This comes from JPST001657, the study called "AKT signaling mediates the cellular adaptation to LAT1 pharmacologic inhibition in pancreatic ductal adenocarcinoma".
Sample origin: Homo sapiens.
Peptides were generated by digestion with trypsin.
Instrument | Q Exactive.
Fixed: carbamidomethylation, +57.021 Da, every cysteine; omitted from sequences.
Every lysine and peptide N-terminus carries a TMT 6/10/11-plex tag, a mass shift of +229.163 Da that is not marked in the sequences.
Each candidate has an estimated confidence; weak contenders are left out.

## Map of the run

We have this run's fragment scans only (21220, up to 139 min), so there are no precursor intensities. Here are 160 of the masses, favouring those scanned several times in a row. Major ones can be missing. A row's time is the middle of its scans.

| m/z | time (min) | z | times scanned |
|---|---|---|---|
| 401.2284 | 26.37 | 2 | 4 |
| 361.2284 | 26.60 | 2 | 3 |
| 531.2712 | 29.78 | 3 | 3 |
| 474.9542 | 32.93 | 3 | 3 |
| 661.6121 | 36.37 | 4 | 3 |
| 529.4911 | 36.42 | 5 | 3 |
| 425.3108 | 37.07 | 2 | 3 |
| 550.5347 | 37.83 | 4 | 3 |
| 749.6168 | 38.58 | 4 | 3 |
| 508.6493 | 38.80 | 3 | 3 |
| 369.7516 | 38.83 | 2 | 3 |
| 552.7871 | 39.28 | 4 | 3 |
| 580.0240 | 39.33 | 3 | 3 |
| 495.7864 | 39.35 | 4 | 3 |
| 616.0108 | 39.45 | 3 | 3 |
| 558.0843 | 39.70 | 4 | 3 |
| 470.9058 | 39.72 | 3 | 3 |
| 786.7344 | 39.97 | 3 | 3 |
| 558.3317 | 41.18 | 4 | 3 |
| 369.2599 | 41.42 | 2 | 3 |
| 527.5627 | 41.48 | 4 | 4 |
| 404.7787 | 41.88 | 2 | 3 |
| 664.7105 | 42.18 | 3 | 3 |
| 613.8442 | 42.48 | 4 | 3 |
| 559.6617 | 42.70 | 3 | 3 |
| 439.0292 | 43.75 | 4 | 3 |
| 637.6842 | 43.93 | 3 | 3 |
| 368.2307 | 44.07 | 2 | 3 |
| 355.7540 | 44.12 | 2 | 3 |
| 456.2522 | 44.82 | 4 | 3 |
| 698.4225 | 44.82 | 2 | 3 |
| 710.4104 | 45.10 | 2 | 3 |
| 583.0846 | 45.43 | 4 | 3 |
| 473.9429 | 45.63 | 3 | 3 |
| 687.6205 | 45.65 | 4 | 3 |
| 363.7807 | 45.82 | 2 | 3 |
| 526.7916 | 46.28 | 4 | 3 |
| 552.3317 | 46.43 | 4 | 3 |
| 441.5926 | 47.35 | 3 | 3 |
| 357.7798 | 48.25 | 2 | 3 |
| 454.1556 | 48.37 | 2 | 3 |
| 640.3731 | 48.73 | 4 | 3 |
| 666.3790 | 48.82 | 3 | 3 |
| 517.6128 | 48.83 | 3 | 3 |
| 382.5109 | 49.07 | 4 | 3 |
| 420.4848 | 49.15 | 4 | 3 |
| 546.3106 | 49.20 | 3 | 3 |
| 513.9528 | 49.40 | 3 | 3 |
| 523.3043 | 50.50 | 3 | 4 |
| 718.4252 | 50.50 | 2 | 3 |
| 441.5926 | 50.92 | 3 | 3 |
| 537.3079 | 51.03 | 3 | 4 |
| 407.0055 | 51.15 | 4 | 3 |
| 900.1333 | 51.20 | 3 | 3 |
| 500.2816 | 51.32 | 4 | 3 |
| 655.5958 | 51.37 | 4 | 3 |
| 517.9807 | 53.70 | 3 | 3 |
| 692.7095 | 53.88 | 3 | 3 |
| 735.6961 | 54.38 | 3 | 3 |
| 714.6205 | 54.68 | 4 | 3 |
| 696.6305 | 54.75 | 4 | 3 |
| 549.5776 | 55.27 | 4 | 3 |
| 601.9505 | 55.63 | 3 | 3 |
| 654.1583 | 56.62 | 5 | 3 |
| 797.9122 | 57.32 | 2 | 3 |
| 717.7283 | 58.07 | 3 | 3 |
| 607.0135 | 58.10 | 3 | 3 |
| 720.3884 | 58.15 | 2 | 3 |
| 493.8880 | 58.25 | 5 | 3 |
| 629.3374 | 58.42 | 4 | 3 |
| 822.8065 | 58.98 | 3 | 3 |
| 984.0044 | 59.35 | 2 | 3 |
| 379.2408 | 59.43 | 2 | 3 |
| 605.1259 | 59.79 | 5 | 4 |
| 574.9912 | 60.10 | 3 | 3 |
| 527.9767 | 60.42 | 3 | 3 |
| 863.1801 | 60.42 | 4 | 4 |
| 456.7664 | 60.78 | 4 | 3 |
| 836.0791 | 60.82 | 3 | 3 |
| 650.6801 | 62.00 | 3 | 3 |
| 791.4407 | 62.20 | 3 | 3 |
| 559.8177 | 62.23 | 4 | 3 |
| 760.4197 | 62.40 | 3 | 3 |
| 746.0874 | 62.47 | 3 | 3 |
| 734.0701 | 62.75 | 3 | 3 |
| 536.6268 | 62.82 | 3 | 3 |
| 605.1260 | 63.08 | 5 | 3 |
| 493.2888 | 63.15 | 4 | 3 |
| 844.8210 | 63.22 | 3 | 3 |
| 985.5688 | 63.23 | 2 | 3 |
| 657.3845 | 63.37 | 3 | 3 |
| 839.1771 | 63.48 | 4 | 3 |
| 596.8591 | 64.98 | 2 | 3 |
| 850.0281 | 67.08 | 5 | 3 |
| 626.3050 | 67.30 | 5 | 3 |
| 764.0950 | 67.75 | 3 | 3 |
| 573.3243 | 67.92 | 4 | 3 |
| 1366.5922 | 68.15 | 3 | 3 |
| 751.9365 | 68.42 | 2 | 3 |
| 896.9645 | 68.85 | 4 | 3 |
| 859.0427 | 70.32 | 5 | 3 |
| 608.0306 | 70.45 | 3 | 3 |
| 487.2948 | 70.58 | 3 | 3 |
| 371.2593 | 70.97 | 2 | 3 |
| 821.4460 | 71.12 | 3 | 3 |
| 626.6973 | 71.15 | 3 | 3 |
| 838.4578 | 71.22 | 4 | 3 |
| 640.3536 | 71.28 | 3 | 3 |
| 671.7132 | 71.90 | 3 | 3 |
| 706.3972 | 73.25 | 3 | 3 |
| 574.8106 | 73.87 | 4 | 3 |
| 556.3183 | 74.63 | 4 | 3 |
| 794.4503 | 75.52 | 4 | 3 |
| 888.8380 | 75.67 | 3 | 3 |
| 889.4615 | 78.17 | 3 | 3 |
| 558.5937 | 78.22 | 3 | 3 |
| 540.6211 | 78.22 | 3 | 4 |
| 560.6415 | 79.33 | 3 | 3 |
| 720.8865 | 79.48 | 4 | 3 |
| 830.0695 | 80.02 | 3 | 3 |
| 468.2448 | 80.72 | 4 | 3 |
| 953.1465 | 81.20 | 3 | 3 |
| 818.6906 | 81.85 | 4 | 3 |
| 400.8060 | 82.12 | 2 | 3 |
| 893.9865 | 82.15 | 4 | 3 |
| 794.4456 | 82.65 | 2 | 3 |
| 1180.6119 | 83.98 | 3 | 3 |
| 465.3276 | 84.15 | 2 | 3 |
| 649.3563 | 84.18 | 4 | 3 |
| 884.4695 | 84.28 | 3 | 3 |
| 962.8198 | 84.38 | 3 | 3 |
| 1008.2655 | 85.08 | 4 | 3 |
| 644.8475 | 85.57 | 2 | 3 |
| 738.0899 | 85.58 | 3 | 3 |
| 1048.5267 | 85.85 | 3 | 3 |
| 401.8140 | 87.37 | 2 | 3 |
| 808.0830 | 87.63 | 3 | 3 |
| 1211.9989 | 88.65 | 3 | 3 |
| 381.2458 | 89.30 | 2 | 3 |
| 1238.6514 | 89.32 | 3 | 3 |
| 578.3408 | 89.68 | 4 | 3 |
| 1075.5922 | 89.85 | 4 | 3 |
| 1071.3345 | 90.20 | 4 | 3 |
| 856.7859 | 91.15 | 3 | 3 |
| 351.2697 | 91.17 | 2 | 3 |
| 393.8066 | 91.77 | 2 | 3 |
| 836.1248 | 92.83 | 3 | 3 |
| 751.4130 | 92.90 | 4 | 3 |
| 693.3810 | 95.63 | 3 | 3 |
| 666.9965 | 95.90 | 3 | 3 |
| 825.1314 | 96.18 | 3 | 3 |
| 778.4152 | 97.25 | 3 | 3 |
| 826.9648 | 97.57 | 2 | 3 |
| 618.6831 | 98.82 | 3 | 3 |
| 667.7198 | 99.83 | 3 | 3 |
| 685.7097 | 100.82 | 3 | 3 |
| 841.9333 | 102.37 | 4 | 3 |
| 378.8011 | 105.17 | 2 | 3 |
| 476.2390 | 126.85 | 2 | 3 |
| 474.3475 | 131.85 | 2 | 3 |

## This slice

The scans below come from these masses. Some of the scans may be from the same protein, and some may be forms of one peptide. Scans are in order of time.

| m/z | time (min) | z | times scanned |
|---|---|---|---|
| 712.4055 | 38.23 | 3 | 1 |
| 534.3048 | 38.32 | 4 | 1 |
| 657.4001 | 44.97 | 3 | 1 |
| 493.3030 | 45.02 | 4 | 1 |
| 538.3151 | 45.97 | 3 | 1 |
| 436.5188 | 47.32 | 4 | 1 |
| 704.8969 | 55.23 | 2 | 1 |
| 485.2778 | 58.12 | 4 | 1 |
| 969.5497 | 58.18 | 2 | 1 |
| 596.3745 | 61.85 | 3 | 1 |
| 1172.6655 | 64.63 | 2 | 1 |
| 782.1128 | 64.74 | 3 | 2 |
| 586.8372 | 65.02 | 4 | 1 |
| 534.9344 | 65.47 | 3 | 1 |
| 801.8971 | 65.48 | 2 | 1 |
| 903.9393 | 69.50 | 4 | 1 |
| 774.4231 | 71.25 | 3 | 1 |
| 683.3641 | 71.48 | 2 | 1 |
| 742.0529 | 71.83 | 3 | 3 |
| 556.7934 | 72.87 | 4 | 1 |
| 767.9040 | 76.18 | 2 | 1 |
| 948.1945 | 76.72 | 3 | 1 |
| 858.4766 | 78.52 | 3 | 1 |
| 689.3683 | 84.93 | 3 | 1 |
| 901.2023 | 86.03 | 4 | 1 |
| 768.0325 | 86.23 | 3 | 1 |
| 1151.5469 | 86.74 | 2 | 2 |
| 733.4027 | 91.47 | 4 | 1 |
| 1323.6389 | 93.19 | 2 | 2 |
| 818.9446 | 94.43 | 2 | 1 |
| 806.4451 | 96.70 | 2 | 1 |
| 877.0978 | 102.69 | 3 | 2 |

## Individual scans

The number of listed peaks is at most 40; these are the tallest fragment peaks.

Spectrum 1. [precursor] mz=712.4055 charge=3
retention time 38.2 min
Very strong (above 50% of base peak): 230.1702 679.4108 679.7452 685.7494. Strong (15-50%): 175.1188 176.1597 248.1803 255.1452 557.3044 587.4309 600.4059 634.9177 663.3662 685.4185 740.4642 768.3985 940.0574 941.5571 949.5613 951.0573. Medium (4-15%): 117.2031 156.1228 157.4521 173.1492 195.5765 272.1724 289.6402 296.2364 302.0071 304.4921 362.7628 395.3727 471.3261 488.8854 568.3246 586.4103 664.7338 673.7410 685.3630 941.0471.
Hits:
1. KSPAKS(+79.97)PNPSTPR via the M+1 peak - 95%
Marked peaks: 175.1188 y1, 272.1724 y2, 557.3044 y5, 768.3985 y7, 587.4309 b1, 600.4059 b5²⁺, 255.1452 y2-NH3, 634.9177 b6-H3PO4²⁺, 740.4642 b8-H3PO4²⁺, 679.4108 precursor-H3PO4³⁺, 230.1702 tag ion, 679.7452 precursor-H3PO4³⁺ isotope

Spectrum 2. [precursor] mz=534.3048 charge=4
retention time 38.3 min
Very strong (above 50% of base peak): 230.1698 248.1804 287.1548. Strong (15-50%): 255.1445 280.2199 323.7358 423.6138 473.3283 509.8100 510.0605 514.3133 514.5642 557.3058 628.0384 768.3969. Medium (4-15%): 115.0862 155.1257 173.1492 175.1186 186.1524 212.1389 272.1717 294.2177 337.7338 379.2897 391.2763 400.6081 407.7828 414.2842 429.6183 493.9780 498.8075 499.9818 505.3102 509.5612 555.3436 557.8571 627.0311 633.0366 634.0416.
Hits:
1. KSPAKS(+79.97)PNPSTPR - 95%
Marked peaks: 175.1186 y1, 272.1717 y2, 557.3058 y5, 768.3969 y7, 294.2177 b1²⁺, 337.7338 b2²⁺, 400.6081 b5³⁺, 255.1445 y2-NH3, 509.8100 precursor-H3PO4⁴⁺, 230.1698 tag ion, 510.0605 precursor-H3PO4⁴⁺ isotope

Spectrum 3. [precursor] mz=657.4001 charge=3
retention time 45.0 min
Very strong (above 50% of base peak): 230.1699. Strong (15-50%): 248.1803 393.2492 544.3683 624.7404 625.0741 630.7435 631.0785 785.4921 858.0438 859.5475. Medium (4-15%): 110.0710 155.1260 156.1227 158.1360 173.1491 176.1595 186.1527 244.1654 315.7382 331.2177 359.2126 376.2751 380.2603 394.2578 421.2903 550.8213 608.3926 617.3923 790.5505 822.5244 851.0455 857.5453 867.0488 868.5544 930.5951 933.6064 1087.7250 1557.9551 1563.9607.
Hits:
1. EKS(+79.97)PSLGKK - 99%
Marked peaks: 376.2751 y1, 790.5505 y3, 1087.7250 y6, 544.3683 y6²⁺, 359.2126 b1, 785.4921 b3-H3PO4, 393.2492 b3-H3PO4²⁺, 331.2177 a1, 624.7404 precursor-H3PO4³⁺, 230.1699 tag ion, 625.0741 precursor-H3PO4³⁺ isotope

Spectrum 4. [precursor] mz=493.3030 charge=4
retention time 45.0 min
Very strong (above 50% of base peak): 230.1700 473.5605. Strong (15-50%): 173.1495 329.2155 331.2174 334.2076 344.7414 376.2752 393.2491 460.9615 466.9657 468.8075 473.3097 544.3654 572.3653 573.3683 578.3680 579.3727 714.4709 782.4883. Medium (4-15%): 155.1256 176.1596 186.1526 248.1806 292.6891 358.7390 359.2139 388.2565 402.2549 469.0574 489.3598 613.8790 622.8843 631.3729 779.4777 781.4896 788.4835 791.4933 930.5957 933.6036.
Same neutral mass as scan 3, in a different charge state and at about the same time. Recurring here: scan 3's b1, y1 and y6²⁺.
Hits:
1. EKS(+79.97)PSLGKK - 95%
Marked peaks: 376.2752 y1, 544.3654 y6²⁺, 359.2139 b1, 358.7390 b2²⁺, 393.2491 b3-H3PO4²⁺, 331.2174 a1, 468.8075 precursor-H3PO4⁴⁺, 230.1700 tag ion, 469.0574 precursor-H3PO4⁴⁺ isotope

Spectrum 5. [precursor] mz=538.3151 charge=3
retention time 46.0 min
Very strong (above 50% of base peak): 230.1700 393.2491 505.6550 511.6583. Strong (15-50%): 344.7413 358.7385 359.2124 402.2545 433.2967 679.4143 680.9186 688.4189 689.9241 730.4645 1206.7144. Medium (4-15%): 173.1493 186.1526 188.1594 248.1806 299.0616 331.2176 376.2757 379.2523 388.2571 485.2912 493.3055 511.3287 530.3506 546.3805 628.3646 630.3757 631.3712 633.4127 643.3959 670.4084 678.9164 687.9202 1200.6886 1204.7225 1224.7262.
Relative to scan 3, this peptide measures about 357.25 Da lighter. Shared peaks include scan 3's b1 and y1. Shifted by that mass: that scan's y3 to 433.2967 (y2 here), y6 to 730.4645 (y5 here).
Hits:
1. EKS(+79.97)PSLGK - 99%
Marked peaks: 376.2757 y1, 433.2967 y2, 546.3805 y3, 633.4127 y4, 730.4645 y5, 359.2124 b1, 358.7385 b2²⁺, 393.2491 b3-H3PO4²⁺, 485.2912 b5-H3PO4²⁺, 331.2176 a1, 505.6550 precursor-H3PO4³⁺, 230.1700 tag ion

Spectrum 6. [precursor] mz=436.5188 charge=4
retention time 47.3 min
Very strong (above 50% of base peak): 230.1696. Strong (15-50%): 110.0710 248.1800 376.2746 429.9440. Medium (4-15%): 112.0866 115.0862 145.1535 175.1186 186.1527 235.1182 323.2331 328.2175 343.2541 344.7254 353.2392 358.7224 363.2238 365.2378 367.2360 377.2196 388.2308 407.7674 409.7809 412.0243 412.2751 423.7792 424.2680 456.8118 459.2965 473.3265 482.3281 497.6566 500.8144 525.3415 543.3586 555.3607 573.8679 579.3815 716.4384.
Hits:
1. IRPHIAT(+79.97)LRK - 98%
Marked peaks: 376.2746 y1, 323.2331 y3²⁺, 343.2541 b1, 367.2360 b4²⁺, 423.7792 b5²⁺, 459.2965 b6²⁺, 456.8118 y6-H3PO4²⁺, 525.3415 y7-H3PO4²⁺, 573.8679 y8-H3PO4²⁺, 482.3281 b2-NH3, 579.3815 b3-NH3, 716.4384 b4-NH3, 358.7224 b4-NH3²⁺, 500.8144 b7-H3PO4²⁺, 412.0243 precursor-H3PO4⁴⁺, 110.0710 Imm-H, 112.0866 Imm-R-NH3, 230.1696 tag ion, 412.2751 precursor-H3PO4⁴⁺ isotope

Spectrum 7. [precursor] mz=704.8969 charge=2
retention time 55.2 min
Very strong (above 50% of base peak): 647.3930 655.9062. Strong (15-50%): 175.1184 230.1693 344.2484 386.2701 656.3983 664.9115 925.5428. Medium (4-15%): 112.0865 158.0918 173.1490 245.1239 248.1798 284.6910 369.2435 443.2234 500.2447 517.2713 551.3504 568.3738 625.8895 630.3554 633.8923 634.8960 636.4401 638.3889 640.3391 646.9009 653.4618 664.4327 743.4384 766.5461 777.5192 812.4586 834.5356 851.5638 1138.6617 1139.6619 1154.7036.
Hits:
1. RLS(+79.97)IIGPTSR - 99%
Marked peaks: 175.1184 y1, 517.2713 y5, 630.3554 y6, 743.4384 y7, 386.2701 b1, 158.0918 y1-NH3, 245.1239 y2-NH3, 443.2234 y4-NH3, 500.2447 y5-NH3, 812.4586 y8-H3PO4, 925.5428 y9-H3PO4, 568.3738 b3-H3PO4, 851.5638 b6-H3PO4, 655.9062 precursor-H3PO4²⁺, 112.0865 Imm-R-NH3, 230.1693 tag ion

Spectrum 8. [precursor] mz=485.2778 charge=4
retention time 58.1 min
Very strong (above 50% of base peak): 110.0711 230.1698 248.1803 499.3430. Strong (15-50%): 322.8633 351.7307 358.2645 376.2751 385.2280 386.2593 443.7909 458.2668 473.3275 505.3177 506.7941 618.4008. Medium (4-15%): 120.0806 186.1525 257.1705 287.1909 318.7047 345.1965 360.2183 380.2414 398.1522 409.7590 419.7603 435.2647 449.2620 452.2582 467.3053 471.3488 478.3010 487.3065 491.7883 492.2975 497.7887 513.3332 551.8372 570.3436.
Hits:
1. KDGSS(+79.97)PPLLEK - 80%
2. KDGS(+79.97)SPPLLEK - 20%
Positional isomers that this scan does not fully resolve.
Marked peaks under the best match: 376.2751 y1, 505.3177 y2, 618.4008 y3, 351.7307 b2²⁺, 380.2414 b3²⁺, 358.2645 y1-H2O, 487.3065 y2-H2O, 458.2668 b5-H3PO4²⁺, 506.7941 b6-H3PO4²⁺, 230.1698 tag ion

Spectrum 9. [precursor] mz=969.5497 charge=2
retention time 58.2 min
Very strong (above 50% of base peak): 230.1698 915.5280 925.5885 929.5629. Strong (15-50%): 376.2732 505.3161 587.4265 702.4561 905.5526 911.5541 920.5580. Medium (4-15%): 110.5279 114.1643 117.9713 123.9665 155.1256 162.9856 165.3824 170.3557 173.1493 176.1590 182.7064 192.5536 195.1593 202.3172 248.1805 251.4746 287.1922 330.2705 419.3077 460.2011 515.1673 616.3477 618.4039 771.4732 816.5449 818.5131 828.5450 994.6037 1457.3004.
Hits:
1. KDGSS(+79.97)PPLLEK - 95%
Marked peaks: 376.2732 y1, 505.3161 y2, 618.4039 y3, 828.5450 y5, 925.5885 y6, 587.4265 b1, 702.4561 b2, 994.6037 y7-H3PO4, 915.5280 b5-H3PO4, 920.5580 precursor-H3PO4²⁺, 230.1698 tag ion

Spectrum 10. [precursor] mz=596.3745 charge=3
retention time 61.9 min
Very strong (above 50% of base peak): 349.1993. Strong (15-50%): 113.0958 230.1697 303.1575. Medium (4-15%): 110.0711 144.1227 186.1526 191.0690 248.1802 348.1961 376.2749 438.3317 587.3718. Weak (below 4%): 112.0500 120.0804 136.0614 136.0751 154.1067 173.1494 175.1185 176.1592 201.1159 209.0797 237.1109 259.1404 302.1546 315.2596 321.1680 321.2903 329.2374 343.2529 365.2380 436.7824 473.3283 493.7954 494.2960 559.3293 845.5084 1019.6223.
Hits: none found

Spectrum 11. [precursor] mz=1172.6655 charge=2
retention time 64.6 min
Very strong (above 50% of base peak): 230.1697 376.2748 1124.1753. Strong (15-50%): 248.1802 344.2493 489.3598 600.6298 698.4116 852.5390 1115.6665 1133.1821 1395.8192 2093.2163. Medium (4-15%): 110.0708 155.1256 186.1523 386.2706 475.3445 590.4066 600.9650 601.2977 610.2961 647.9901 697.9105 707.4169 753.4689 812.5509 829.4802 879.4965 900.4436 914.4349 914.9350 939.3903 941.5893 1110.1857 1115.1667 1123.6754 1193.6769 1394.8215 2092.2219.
Hits:
1. RKS(+79.97)ELPQDVYTIK - 99%
Marked peaks: 376.2748 y1, 489.3598 y2, 590.4066 y3, 753.4689 y4, 852.5390 y5, 386.2706 b1, 812.5509 b3-H3PO4, 941.5893 b4-H3PO4, 1394.8215 b8-H3PO4, 697.9105 b8-H3PO4²⁺, 879.4965 b11-H3PO4²⁺, 1123.6754 precursor-H3PO4²⁺, 230.1697 tag ion, 698.4116 b8-H3PO4²⁺ isotope

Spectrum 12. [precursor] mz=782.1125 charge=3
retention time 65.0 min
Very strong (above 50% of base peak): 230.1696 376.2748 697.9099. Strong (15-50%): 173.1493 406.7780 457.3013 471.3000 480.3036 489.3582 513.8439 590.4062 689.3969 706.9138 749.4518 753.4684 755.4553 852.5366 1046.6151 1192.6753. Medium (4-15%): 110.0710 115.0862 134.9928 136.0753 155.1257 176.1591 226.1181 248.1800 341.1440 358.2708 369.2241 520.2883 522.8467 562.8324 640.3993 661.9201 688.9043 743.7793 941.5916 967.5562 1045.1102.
The same neutral mass as scan 11, in a different charge state and at about the same time. Recurring here: that scan's y1, y2, y3, y4 and y5.
Hits:
1. RKS(+79.97)ELPQDVYTIK - 99%
Marked peaks: 376.2748 y1, 489.3582 y2, 590.4062 y3, 753.4684 y4, 852.5366 y5, 967.5562 y6, 1192.6753 y8, 520.2883 b4²⁺, 406.7780 b3-H3PO4²⁺, 941.5916 b4-H3PO4, 471.3000 b4-H3PO4²⁺, 640.3993 b7-H3PO4²⁺, 697.9099 b8-H3PO4²⁺, 749.4518 precursor-H3PO4³⁺, 226.1181 internal PQ, 341.1440 internal PQD, 136.0753 Imm-Y, 230.1696 tag ion

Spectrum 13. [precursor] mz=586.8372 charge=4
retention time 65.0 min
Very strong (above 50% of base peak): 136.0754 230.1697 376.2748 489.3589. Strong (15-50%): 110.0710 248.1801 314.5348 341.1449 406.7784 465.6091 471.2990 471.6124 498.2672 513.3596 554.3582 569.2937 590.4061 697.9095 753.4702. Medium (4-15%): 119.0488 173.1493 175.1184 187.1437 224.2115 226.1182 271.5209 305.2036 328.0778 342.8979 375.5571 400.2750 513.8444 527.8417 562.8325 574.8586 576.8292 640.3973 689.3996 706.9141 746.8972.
The same neutral mass as scan 11, at another charge and at about the same time. Recurring here: scan 11's y1, y2, y3 and y4.
Hits:
1. RKS(+79.97)ELPQDVYTIK - 99%
Marked peaks: 376.2748 y1, 489.3589 y2, 590.4061 y3, 753.4702 y4, 576.8292 b5²⁺, 746.8972 b8²⁺, 498.2672 b8³⁺, 406.7784 b3-H3PO4²⁺, 471.2990 b4-H3PO4²⁺, 527.8417 b5-H3PO4²⁺, 640.3973 b7-H3PO4²⁺, 697.9095 b8-H3PO4²⁺, 226.1182 internal PQ, 341.1449 internal PQD, 136.0754 Imm-Y, 230.1697 tag ion

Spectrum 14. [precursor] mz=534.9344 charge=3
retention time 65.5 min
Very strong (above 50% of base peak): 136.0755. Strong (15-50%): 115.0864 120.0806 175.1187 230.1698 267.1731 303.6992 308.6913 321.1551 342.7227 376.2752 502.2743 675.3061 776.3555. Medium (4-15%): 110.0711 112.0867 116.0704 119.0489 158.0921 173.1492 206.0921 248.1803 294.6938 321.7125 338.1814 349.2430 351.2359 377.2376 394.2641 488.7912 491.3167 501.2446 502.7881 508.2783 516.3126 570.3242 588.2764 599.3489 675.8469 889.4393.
Hits:
1. FRT(+79.97)ITSSYYR - 99%
Marked peaks: 175.1187 y1, 338.1814 y2, 501.2446 y3, 588.2764 y4, 675.3061 y5, 776.3555 y6, 889.4393 y7, 377.2376 b1, 267.1731 b2²⁺, 158.0921 y1-NH3, 321.1551 y2-NH3, 516.3126 b2-NH3, 308.6913 b3-H3PO4²⁺, 502.7881 b7-H3PO4²⁺, 349.2430 a1, 502.2743 precursor-H3PO4³⁺, 112.0867 Imm-R-NH3, 120.0806 Imm-F, 136.0755 Imm-Y, 230.1698 tag ion

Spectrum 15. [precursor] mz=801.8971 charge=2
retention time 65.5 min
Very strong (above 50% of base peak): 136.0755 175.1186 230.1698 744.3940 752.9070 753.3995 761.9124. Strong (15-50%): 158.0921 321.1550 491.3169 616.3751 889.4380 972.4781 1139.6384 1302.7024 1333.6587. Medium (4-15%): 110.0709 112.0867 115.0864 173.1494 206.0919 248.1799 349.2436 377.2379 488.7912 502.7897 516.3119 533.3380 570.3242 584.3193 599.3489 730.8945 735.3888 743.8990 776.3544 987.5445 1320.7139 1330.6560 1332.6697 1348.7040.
The same neutral mass as scan 14, at another charge and at about the same time. Shared peaks include scan 14's b1, y1, y6 and y7.
Hits:
1. FRT(+79.97)ITSSYYR - 99%
Marked peaks: 175.1186 y1, 776.3544 y6, 889.4380 y7, 377.2379 b1, 533.3380 b2, 158.0921 y1-NH3, 321.1550 y2-NH3, 972.4781 y8-H3PO4, 516.3119 b2-NH3, 616.3751 b3-H3PO4, 502.7897 b7-H3PO4²⁺, 584.3193 b8-H3PO4²⁺, 349.2436 a1, 752.9070 precursor-H3PO4²⁺, 112.0867 Imm-R-NH3, 136.0755 Imm-Y, 230.1698 tag ion

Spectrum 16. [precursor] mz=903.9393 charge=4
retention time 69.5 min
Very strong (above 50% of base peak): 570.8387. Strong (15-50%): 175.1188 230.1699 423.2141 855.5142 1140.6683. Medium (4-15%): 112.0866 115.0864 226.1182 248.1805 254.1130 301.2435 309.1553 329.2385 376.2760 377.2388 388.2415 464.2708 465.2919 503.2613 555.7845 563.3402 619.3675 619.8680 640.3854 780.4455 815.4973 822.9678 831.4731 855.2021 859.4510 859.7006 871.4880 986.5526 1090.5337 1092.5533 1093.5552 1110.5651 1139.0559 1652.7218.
Hits:
1. FSVIRPQT(+79.97)PPPQTPSSCLTPVS(+79.97)PGTSDGRR via the M+1 peak - 85%
Marked peaks: 175.1188 y1, 388.2415 y3, 423.2141 y8²⁺, 377.2388 b1, 464.2708 b2, 563.3402 b3, 465.2919 b6²⁺, 1110.5651 y11-H3PO4, 555.7845 y11-H3PO4²⁺, 1652.7218 y15-NH3, 815.4973 b5-NH3, 1140.6683 b8-H3PO4, 570.8387 b8-H3PO4²⁺, 619.3675 b9-H3PO4²⁺, 780.4455 b12-H3PO4²⁺, 226.1182 internal PQ, 112.0866 Imm-R-NH3, 230.1699 tag ion, 619.8680 b9-H3PO4²⁺ isotope

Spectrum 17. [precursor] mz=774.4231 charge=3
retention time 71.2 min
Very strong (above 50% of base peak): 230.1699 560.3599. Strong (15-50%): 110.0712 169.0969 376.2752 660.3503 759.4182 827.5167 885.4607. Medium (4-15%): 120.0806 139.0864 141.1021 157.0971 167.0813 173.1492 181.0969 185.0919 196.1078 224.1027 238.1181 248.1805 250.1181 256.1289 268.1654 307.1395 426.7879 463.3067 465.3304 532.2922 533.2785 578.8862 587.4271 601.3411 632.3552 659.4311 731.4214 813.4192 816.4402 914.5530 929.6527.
Hits:
1. GGTSQVGS(+79.97)PTLLSPAVPSK - 90%
2. GGTSQVGSPT(+79.97)LLSPAVPSK - 5%
Positional isomers that this scan does not fully resolve.
Marked peaks under the best match: 376.2752 y1, 463.3067 y2, 560.3599 y3, 659.4311 y4, 827.5167 y6, 914.5530 y7, 532.2922 b4, 660.3503 b5, 759.4182 b6, 816.4402 b7, 885.4607 b8-H3PO4, 632.3552 a5, 731.4214 a6, 141.1021 internal PA-CO, 157.0971 internal VG, 167.0813 internal SP-H2O, 169.0969 internal PA, 185.0919 internal SP, 238.1181 internal SPA-H2O, 256.1289 internal SPA, 268.1654 internal PAV, 230.1699 tag ion

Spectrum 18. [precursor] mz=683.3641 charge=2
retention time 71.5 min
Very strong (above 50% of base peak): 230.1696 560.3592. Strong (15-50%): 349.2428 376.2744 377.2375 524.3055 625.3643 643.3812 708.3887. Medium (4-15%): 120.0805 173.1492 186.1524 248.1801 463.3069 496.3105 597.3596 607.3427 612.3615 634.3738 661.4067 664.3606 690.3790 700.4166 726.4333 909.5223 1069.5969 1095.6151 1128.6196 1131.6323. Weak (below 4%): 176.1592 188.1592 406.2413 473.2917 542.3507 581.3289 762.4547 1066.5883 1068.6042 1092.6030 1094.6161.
Hits:
1. FFT(+79.97)TPSK - 75%
2. FFTT(+79.97)PSK - 20%
Positional isomers that this scan does not fully resolve.
Marked peaks under the best match: 376.2744 y1, 463.3069 y2, 560.3592 y3, 661.4067 y4, 377.2375 b1, 524.3055 b2, 542.3507 y3-H2O, 607.3427 b3-H3PO4, 708.3887 b4-H3PO4, 349.2428 a1, 496.3105 a2, 634.3738 precursor-H3PO4²⁺, 120.0805 Imm-F, 230.1696 tag ion

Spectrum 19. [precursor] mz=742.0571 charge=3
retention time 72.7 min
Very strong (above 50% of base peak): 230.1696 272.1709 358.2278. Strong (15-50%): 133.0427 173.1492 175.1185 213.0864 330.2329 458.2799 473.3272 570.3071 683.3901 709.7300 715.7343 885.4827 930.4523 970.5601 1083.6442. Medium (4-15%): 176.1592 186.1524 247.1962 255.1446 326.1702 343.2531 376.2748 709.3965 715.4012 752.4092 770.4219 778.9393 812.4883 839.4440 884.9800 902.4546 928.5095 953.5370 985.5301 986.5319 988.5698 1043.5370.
Hits:
1. QPDISCILGTGGKS(+79.97)PR - 98%
Marked peaks: 175.1185 y1, 272.1709 y2, 358.2278 b1, 570.3071 b3, 683.3901 b4, 770.4219 b5, 930.4523 b6, 1043.5370 b7, 255.1446 y2-NH3, 812.4883 y6-H3PO4, 970.5601 y8-H3PO4, 1083.6442 y9-H3PO4, 778.9393 y13-H3PO4²⁺, 752.4092 b5-H2O, 884.9800 b13-NH3²⁺, 330.2329 a1, 902.4546 a6, 709.3965 precursor-H3PO4³⁺, 213.0864 internal PD, 326.1702 internal PDI, 133.0427 Imm-C(cam), 230.1696 tag ion, 709.7300 precursor-H3PO4³⁺ isotope, 885.4827 b13-NH3²⁺ isotope

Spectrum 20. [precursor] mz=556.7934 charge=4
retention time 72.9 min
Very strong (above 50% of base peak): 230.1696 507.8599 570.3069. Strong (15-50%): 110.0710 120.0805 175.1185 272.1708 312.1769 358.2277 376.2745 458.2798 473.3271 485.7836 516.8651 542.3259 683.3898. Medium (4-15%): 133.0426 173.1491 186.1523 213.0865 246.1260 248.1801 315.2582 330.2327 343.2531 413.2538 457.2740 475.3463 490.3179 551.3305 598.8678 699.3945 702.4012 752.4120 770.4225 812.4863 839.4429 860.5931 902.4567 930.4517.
Same neutral mass as scan 19, in a different charge state and at about the same time. Recurring here: that scan's b1, b3, b4, b5, b6, y1 and y2.
Hits:
1. QPDISCILGTGGKS(+79.97)PR - 98%
Marked peaks: 175.1185 y1, 272.1708 y2, 358.2277 b1, 570.3069 b3, 683.3898 b4, 770.4225 b5, 930.4517 b6, 812.4863 y6-H3PO4, 457.2740 y7-H3PO4²⁺, 485.7836 y8-H3PO4²⁺, 542.3259 y9-H3PO4²⁺, 598.8678 y10-H3PO4²⁺, 752.4120 b5-H2O, 330.2327 a1, 902.4567 a6, 133.0426 Imm-C(cam), 230.1696 tag ion

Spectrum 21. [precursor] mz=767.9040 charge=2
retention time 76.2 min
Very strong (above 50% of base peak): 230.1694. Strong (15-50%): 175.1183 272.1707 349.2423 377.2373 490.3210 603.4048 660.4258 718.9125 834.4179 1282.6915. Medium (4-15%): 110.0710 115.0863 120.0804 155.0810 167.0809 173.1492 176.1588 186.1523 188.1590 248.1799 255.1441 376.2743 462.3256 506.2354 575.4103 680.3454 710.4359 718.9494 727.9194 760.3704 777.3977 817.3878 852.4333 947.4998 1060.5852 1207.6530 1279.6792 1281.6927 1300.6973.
Hits:
1. FLLGPPQGGS(+79.97)PR - 99%
Marked peaks: 175.1183 y1, 272.1707 y2, 377.2373 b1, 490.3210 b2, 603.4048 b3, 660.4258 b4, 255.1441 y2-NH3, 680.3454 y7-H3PO4, 777.3977 y8-H3PO4, 834.4179 y9-H3PO4, 947.4998 y10-H3PO4, 1060.5852 y11-H3PO4, 349.2423 a1, 462.3256 a2, 575.4103 a3, 718.9125 precursor-H3PO4²⁺, 155.0810 internal GP, 120.0804 Imm-F, 230.1694 tag ion

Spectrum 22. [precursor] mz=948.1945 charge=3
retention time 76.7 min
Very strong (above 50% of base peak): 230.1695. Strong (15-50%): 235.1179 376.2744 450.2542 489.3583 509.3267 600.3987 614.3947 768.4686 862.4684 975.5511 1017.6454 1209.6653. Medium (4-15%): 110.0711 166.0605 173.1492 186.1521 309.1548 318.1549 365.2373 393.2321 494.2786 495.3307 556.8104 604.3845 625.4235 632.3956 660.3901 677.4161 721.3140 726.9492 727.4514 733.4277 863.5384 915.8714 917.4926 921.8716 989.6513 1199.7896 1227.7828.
Hits:
1. YGPLKPLPQT(+79.97)PHLEEDLK - 99%
Marked peaks: 376.2744 y1, 489.3583 y2, 604.3845 y3, 733.4277 y4, 862.4684 y5, 975.5511 y6, 556.8104 y7²⁺, 1209.6653 y8, 393.2321 b1, 450.2542 b2, 660.3901 b4, 1017.6454 b5, 509.3267 b5²⁺, 1227.7828 b7, 614.3947 b7²⁺, 726.9492 b9²⁺, 768.4686 b10-H3PO4²⁺, 365.2373 a1, 632.3956 a4, 989.6513 a5, 1199.7896 a7, 235.1179 internal PH, 625.4235 internal GPLK, 721.3140 internal PHLEED, 110.0711 Imm-H, 230.1695 tag ion, 727.4514 b9²⁺ isotope

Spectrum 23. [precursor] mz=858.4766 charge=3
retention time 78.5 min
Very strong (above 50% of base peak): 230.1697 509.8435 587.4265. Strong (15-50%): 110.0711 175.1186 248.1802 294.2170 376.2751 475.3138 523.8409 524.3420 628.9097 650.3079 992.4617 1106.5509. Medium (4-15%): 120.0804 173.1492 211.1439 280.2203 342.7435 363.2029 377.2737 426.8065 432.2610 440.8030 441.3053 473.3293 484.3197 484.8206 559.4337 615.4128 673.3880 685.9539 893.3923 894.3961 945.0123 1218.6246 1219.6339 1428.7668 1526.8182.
Hits:
1. KPPVS(+79.97)PPLLLVQDSETTGR via the M+1 peak - 99%
Marked peaks: 175.1186 y1, 650.3079 y6, 893.3923 y8, 992.4617 y9, 1218.6246 y11, 1428.7668 y13, 587.4265 b1, 294.2170 b1²⁺, 342.7435 b2²⁺, 440.8030 b4²⁺, 475.3138 b5-H3PO4²⁺, 523.8409 b6-H3PO4²⁺, 628.9097 b8-H3PO4²⁺, 559.4337 a1, 211.1439 internal PL, 230.1697 tag ion, 441.3053 b4²⁺ isotope, 524.3420 b6-H3PO4²⁺ isotope, 894.3961 y8 isotope, 1219.6339 y11 isotope

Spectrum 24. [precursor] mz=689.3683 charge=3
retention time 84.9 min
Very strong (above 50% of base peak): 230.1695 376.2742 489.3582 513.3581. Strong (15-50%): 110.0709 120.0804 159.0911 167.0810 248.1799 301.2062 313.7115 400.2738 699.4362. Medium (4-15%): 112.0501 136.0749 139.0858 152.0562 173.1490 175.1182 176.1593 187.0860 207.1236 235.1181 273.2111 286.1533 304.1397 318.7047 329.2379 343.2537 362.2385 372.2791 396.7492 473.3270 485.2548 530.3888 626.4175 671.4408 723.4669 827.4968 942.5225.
Hits:
1. AVLWQDSFS(+79.97)PHLK - 95%
Marked peaks: 376.2742 y1, 489.3582 y2, 626.4175 y3, 313.7115 y3²⁺, 723.4669 y4, 362.2385 y4²⁺, 301.2062 b1, 400.2738 b2, 513.3581 b3, 699.4362 b4, 827.4968 b5, 942.5225 b6, 396.7492 y5-H3PO4²⁺, 273.2111 a1, 372.2791 a2, 671.4408 a4, 207.1236 internal PH-CO, 235.1181 internal PH, 110.0709 Imm-H, 120.0804 Imm-F, 159.0911 Imm-W, 230.1695 tag ion

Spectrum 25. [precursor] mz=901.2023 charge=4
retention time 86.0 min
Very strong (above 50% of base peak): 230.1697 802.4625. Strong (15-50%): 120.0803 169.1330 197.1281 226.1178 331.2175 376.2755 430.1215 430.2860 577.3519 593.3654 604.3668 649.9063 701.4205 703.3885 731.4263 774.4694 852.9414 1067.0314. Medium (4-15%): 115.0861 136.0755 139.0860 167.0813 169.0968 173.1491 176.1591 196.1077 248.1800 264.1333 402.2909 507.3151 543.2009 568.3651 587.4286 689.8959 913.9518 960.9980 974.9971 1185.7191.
Hits:
1. SWSEESLKPSDNEQGLPVFSGS(+79.97)PPMK via the M+1 peak - 70%
2. SWSEESLKPSDNEQGLPVFS(+79.97)GSPPMK via the M+1 peak - 20%
Positional isomers that this scan does not fully resolve.
Marked peaks under the best match: 376.2755 y1, 507.3151 y2, 604.3668 y3, 701.4205 y4, 703.3885 b8²⁺, 852.9414 b11²⁺, 1067.0314 b15²⁺, 543.2009 internal PSDNE, 120.0803 Imm-F, 230.1697 tag ion

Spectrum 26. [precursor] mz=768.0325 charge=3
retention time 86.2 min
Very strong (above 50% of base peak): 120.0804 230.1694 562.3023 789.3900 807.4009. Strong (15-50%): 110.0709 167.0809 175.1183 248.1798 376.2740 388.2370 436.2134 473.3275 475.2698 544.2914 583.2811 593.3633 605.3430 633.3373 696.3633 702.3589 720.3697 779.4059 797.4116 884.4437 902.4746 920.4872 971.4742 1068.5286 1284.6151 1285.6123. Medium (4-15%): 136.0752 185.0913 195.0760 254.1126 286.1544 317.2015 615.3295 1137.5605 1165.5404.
Hits:
1. SASSASSLFS(+79.97)PSSTLFSSSR - 99%
Marked peaks: 175.1183 y1, 436.2134 y4, 583.2811 y5, 696.3633 y6, 797.4116 y7, 884.4437 y8, 971.4742 y9, 1068.5286 y10, 317.2015 b1, 388.2370 b2, 475.2698 b3, 562.3023 b4, 633.3373 b5, 720.3697 b6, 807.4009 b7, 920.4872 b8, 779.4059 y7-H2O, 1284.6151 y12-H3PO4, 544.2914 b4-H2O, 615.3295 b5-H2O, 702.3589 b6-H2O, 789.3900 b7-H2O, 902.4746 b8-H2O, 605.3430 a5, 167.0809 internal PS-H2O, 185.0913 internal PS, 120.0804 Imm-F, 230.1694 tag ion, 1285.6123 y12-H3PO4 isotope

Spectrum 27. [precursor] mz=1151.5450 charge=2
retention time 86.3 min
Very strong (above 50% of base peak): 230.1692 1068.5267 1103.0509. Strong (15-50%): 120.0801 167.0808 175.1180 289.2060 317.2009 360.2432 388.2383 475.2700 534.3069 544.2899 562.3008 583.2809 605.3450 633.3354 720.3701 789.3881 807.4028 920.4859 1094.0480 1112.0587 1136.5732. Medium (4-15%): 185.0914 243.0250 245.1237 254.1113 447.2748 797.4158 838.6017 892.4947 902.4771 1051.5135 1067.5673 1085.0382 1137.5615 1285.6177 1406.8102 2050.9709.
The same neutral mass as scan 26, at another charge and at about the same time. Shared peaks include scan 26's b5, b6, b7, b8, y1, y5, y7 and y10.
Hits:
1. SASSASSLFS(+79.97)PSSTLFSSSR - 99%
Marked peaks: 175.1180 y1, 583.2809 y5, 797.4158 y7, 1068.5267 y10, 317.2009 b1, 388.2383 b2, 475.2700 b3, 562.3008 b4, 633.3354 b5, 720.3701 b6, 807.4028 b7, 920.4859 b8, 245.1237 y2-NH3, 544.2899 b4-H2O, 789.3881 b7-H2O, 902.4771 b8-H2O, 1136.5732 b10-H3PO4, 289.2060 a1, 360.2432 a2, 447.2748 a3, 534.3069 a4, 605.3450 a5, 892.4947 a8, 167.0808 internal PS-H2O, 185.0914 internal PS, 120.0801 Imm-F, 230.1692 tag ion

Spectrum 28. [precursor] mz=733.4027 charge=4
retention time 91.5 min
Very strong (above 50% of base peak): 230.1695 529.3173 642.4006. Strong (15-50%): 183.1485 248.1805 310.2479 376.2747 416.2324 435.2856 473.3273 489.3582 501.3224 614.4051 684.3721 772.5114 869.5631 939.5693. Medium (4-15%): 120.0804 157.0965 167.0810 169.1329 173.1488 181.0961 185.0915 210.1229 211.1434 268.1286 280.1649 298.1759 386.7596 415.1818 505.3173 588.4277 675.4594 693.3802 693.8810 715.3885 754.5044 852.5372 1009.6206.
Hits:
1. GELIPISPSTEVGGSGIGT(+79.97)PPSVLK - 85%
2. GELIPISPS(+79.97)TEVGGSGIGTPPSVLK - 5%
Positional isomers that this scan does not fully resolve.
Marked peaks under the best match: 376.2747 y1, 489.3582 y2, 588.4277 y3, 675.4594 y4, 772.5114 y5, 386.7596 y5²⁺, 869.5631 y6, 435.2856 y6²⁺, 416.2324 b2, 529.3173 b3, 642.4006 b4, 852.5372 b6, 939.5693 b7, 754.5044 y5-H2O, 1009.6206 y8-H3PO4, 505.3173 y8-H3PO4²⁺, 501.3224 a3, 614.4051 a4, 157.0965 internal VG, 167.0810 internal SP-H2O, 183.1485 internal IP-CO, 185.0915 internal SP, 211.1434 internal IP, 280.1649 internal PIS-H2O, 298.1759 internal PIS, 415.1818 internal PSTE, 230.1695 tag ion

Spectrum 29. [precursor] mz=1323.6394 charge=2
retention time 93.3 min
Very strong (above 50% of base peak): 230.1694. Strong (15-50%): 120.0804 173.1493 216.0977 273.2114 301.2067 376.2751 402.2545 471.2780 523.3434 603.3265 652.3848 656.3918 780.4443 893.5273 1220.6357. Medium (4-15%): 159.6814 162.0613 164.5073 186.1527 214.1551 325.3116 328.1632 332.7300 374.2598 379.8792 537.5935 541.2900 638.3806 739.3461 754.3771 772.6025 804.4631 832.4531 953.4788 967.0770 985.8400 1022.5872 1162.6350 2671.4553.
Hits:
1. ATSNVFAM(+15.99)FDQS(+79.97)QIQEFK via the M+1 peak - 75%
2. ATSNVFAM(+15.99)FDQS(+79.97)Q(+0.98)IQEFK - 5%
Either deamidation, or the instrument picked a heavier isotope.
Marked peaks under the best match: 376.2751 y1, 523.3434 y2, 652.3848 y3, 780.4443 y4, 893.5273 y5, 301.2067 b1, 402.2545 b2, 603.3265 b4, 471.2780 b3-H2O, 273.2114 a1, 374.2598 a2, 120.0804 Imm-F, 230.1694 tag ion

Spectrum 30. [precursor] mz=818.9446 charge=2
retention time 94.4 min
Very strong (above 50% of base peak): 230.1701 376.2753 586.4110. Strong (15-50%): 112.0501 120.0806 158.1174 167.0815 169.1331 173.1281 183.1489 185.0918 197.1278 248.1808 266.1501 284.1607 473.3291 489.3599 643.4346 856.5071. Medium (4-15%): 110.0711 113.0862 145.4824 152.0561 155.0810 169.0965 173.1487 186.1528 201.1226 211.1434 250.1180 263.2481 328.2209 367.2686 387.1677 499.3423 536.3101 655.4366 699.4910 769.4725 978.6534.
Hits:
1. NTPERS(+79.97)GLPK - 30%
2. NT(+79.97)PERSGLPK - 30%
Positional isomers that this scan does not fully resolve.
Marked peaks under the best match: 376.2753 y1, 473.3291 y2, 586.4110 y3, 643.4346 y4, 230.1701 tag ion

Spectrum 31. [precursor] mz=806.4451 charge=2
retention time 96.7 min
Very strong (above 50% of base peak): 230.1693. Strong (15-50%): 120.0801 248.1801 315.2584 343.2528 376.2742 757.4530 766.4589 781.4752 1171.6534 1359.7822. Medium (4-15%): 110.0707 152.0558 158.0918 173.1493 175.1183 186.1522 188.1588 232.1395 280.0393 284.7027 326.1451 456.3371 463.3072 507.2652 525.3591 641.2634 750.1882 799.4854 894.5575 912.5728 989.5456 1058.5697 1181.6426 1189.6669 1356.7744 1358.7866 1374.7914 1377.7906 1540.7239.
Hits:
1. LLS(+79.97)AGQLLFQGR - 99%
Marked peaks: 175.1183 y1, 232.1395 y2, 507.2652 y4, 989.5456 y9, 343.2528 b1, 456.3371 b2, 158.0918 y1-NH3, 1058.5697 y10-H3PO4, 1171.6534 y11-H3PO4, 525.3591 b3-H3PO4, 781.4752 b6-H3PO4, 894.5575 b7-H3PO4, 315.2584 a1, 757.4530 precursor-H3PO4²⁺, 120.0801 Imm-F, 230.1693 tag ion

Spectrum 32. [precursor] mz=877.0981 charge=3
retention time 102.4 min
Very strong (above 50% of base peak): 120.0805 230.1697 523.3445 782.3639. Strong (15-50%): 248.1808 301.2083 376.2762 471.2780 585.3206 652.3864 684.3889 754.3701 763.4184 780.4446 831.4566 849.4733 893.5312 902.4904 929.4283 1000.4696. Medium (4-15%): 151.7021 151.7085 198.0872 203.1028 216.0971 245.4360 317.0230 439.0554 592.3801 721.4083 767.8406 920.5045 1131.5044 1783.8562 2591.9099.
Hits:
1. ATS(+79.97)NVFAMFDQSQIQEFK - 70%
2. AT(+79.97)SNVFAMFDQSQIQEFK - 25%
Positional isomers that this scan does not fully resolve.
Marked peaks under the best match: 376.2762 y1, 523.3445 y2, 652.3864 y3, 780.4446 y4, 893.5312 y5, 301.2083 b1, 782.3639 b5, 929.4283 b6, 1000.4696 b7, 1131.5044 b8, 763.4184 y4-NH3, 471.2780 b3-H3PO4, 585.3206 b4-H3PO4, 684.3889 b5-H3PO4, 831.4566 b6-H3PO4, 902.4904 b7-H3PO4, 754.3701 a5, 198.0872 internal QS-H2O, 216.0971 internal QS, 120.0805 Imm-F, 230.1697 tag ion

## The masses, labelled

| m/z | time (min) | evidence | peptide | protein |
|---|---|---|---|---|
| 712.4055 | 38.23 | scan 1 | KSPAKS(+79.97)PNPSTPR via the M+1 peak | RSL1D1 |
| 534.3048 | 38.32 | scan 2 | KSPAKS(+79.97)PNPSTPR | RSL1D1 |
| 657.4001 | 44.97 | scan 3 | EKS(+79.97)PSLGKK | RSL1D1 |
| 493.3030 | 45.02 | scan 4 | EKS(+79.97)PSLGKK | RSL1D1 |
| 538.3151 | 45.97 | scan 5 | EKS(+79.97)PSLGK | RSL1D1 |
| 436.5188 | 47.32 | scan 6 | IRPHIAT(+79.97)LRK | PUM1 |
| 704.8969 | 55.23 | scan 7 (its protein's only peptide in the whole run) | RLS(+79.97)IIGPTSR | MAP3K2 (rests on one peptide) |
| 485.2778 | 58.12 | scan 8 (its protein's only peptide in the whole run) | KDGSS(+79.97)PPLLEK (site uncertain) | BCOR (rests on one peptide) |
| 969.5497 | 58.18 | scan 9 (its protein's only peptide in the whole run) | KDGSS(+79.97)PPLLEK | BCOR (rests on one peptide) |
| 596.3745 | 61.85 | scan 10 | unlabelled | - |
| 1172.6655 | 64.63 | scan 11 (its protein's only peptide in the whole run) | RKS(+79.97)ELPQDVYTIK | PPP2R5D (rests on one peptide) |
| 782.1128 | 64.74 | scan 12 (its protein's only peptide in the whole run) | RKS(+79.97)ELPQDVYTIK | PPP2R5D (rests on one peptide) |
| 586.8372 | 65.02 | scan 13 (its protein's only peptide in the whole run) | RKS(+79.97)ELPQDVYTIK | PPP2R5D (rests on one peptide) |
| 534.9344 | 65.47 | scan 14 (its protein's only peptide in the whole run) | FRT(+79.97)ITSSYYR | RAB1A (or a close relative) (rests on one peptide) |
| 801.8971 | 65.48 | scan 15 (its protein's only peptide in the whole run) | FRT(+79.97)ITSSYYR | RAB1A (or a close relative) (rests on one peptide) |
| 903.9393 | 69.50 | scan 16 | FSVIRPQT(+79.97)PPPQTPSSCLTPVS(+79.97)PGTSDGRR via the M+1 peak | SLX4 |
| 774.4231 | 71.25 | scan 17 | GGTSQVGS(+79.97)PTLLSPAVPSK (site uncertain) | SLX4 |
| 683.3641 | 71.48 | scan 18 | FFT(+79.97)TPSK (site uncertain) | RSL1D1 |
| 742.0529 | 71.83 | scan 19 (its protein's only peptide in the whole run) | QPDISCILGTGGKS(+79.97)PR | NUP107 (rests on one peptide) |
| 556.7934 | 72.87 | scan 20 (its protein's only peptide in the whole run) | QPDISCILGTGGKS(+79.97)PR | NUP107 (rests on one peptide) |
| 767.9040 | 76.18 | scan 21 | FLLGPPQGGS(+79.97)PR | SLX4 |
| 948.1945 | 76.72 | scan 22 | YGPLKPLPQT(+79.97)PHLEEDLK | MYBL2 |
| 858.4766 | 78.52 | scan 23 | KPPVS(+79.97)PPLLLVQDSETTGR via the M+1 peak | SLX4 |
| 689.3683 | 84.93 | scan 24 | AVLWQDSFS(+79.97)PHLK | PUM1 |
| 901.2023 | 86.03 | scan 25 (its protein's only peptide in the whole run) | SWSEESLKPSDNEQGLPVFSGS(+79.97)PPMK via the M+1 peak (site uncertain) | BCOR (rests on one peptide) |
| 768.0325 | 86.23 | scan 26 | SASSASSLFS(+79.97)PSSTLFSSSR | PUM1 |
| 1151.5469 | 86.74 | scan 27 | SASSASSLFS(+79.97)PSSTLFSSSR | PUM1 |
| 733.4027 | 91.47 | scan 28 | GELIPISPSTEVGGSGIGT(+79.97)PPSVLK (site uncertain) | MYBL2 |
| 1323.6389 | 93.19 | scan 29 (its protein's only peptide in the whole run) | ATSNVFAM(+15.99)FDQS(+79.97)QIQEFK via the M+1 peak (uncertain) | MYL12A (or a close relative) (rests on one peptide) |
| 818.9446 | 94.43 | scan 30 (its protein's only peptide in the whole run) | NTPERS(+79.97)GLPK (only a guess) | IPPK, if the peptide is right (rests on one peptide) |
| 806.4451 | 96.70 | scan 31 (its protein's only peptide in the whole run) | LLS(+79.97)AGQLLFQGR | MPV17L2 (rests on one peptide) |
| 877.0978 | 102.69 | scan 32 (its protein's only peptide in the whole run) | ATS(+79.97)NVFAMFDQSQIQEFK (site uncertain) | MYL12A (or a close relative) (rests on one peptide) |

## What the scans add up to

- Scans 1, 2, 3, 4, 5 and 18: 4 peptides of Ribosomal L1 domain-containing protein 1 (RSL1D1, O76021). These scans cover residues 391-403, 441-449 and 462-468 of its 490 residues.
- Scans 6, 24, 26 and 27: 3 peptides of Pumilio homolog 1 (PUM1, Q14671). These scans cover residues 11-23, 797-816 and 1144-1153 of its 1186 residues.
- Scans 8, 9 and 25: 2 peptides of BCL-6 corepressor (BCOR, Q6W2J9). These scans cover residues 419-429 and 1269-1294 of its 1755 residues.
- Scans 16, 17, 21 and 23: 4 peptides of Structure-specific endonuclease subunit SLX4 (SLX4, Q8IY92). These scans cover residues 463-481, 1035-1046, 1063-1081 and 1308-1337 of its 1834 residues.
- Scans 22 and 28: 2 peptides of Myb-related protein B (MYBL2, P10244). These scans cover residues 387-411 and 529-546 of its 700 residues.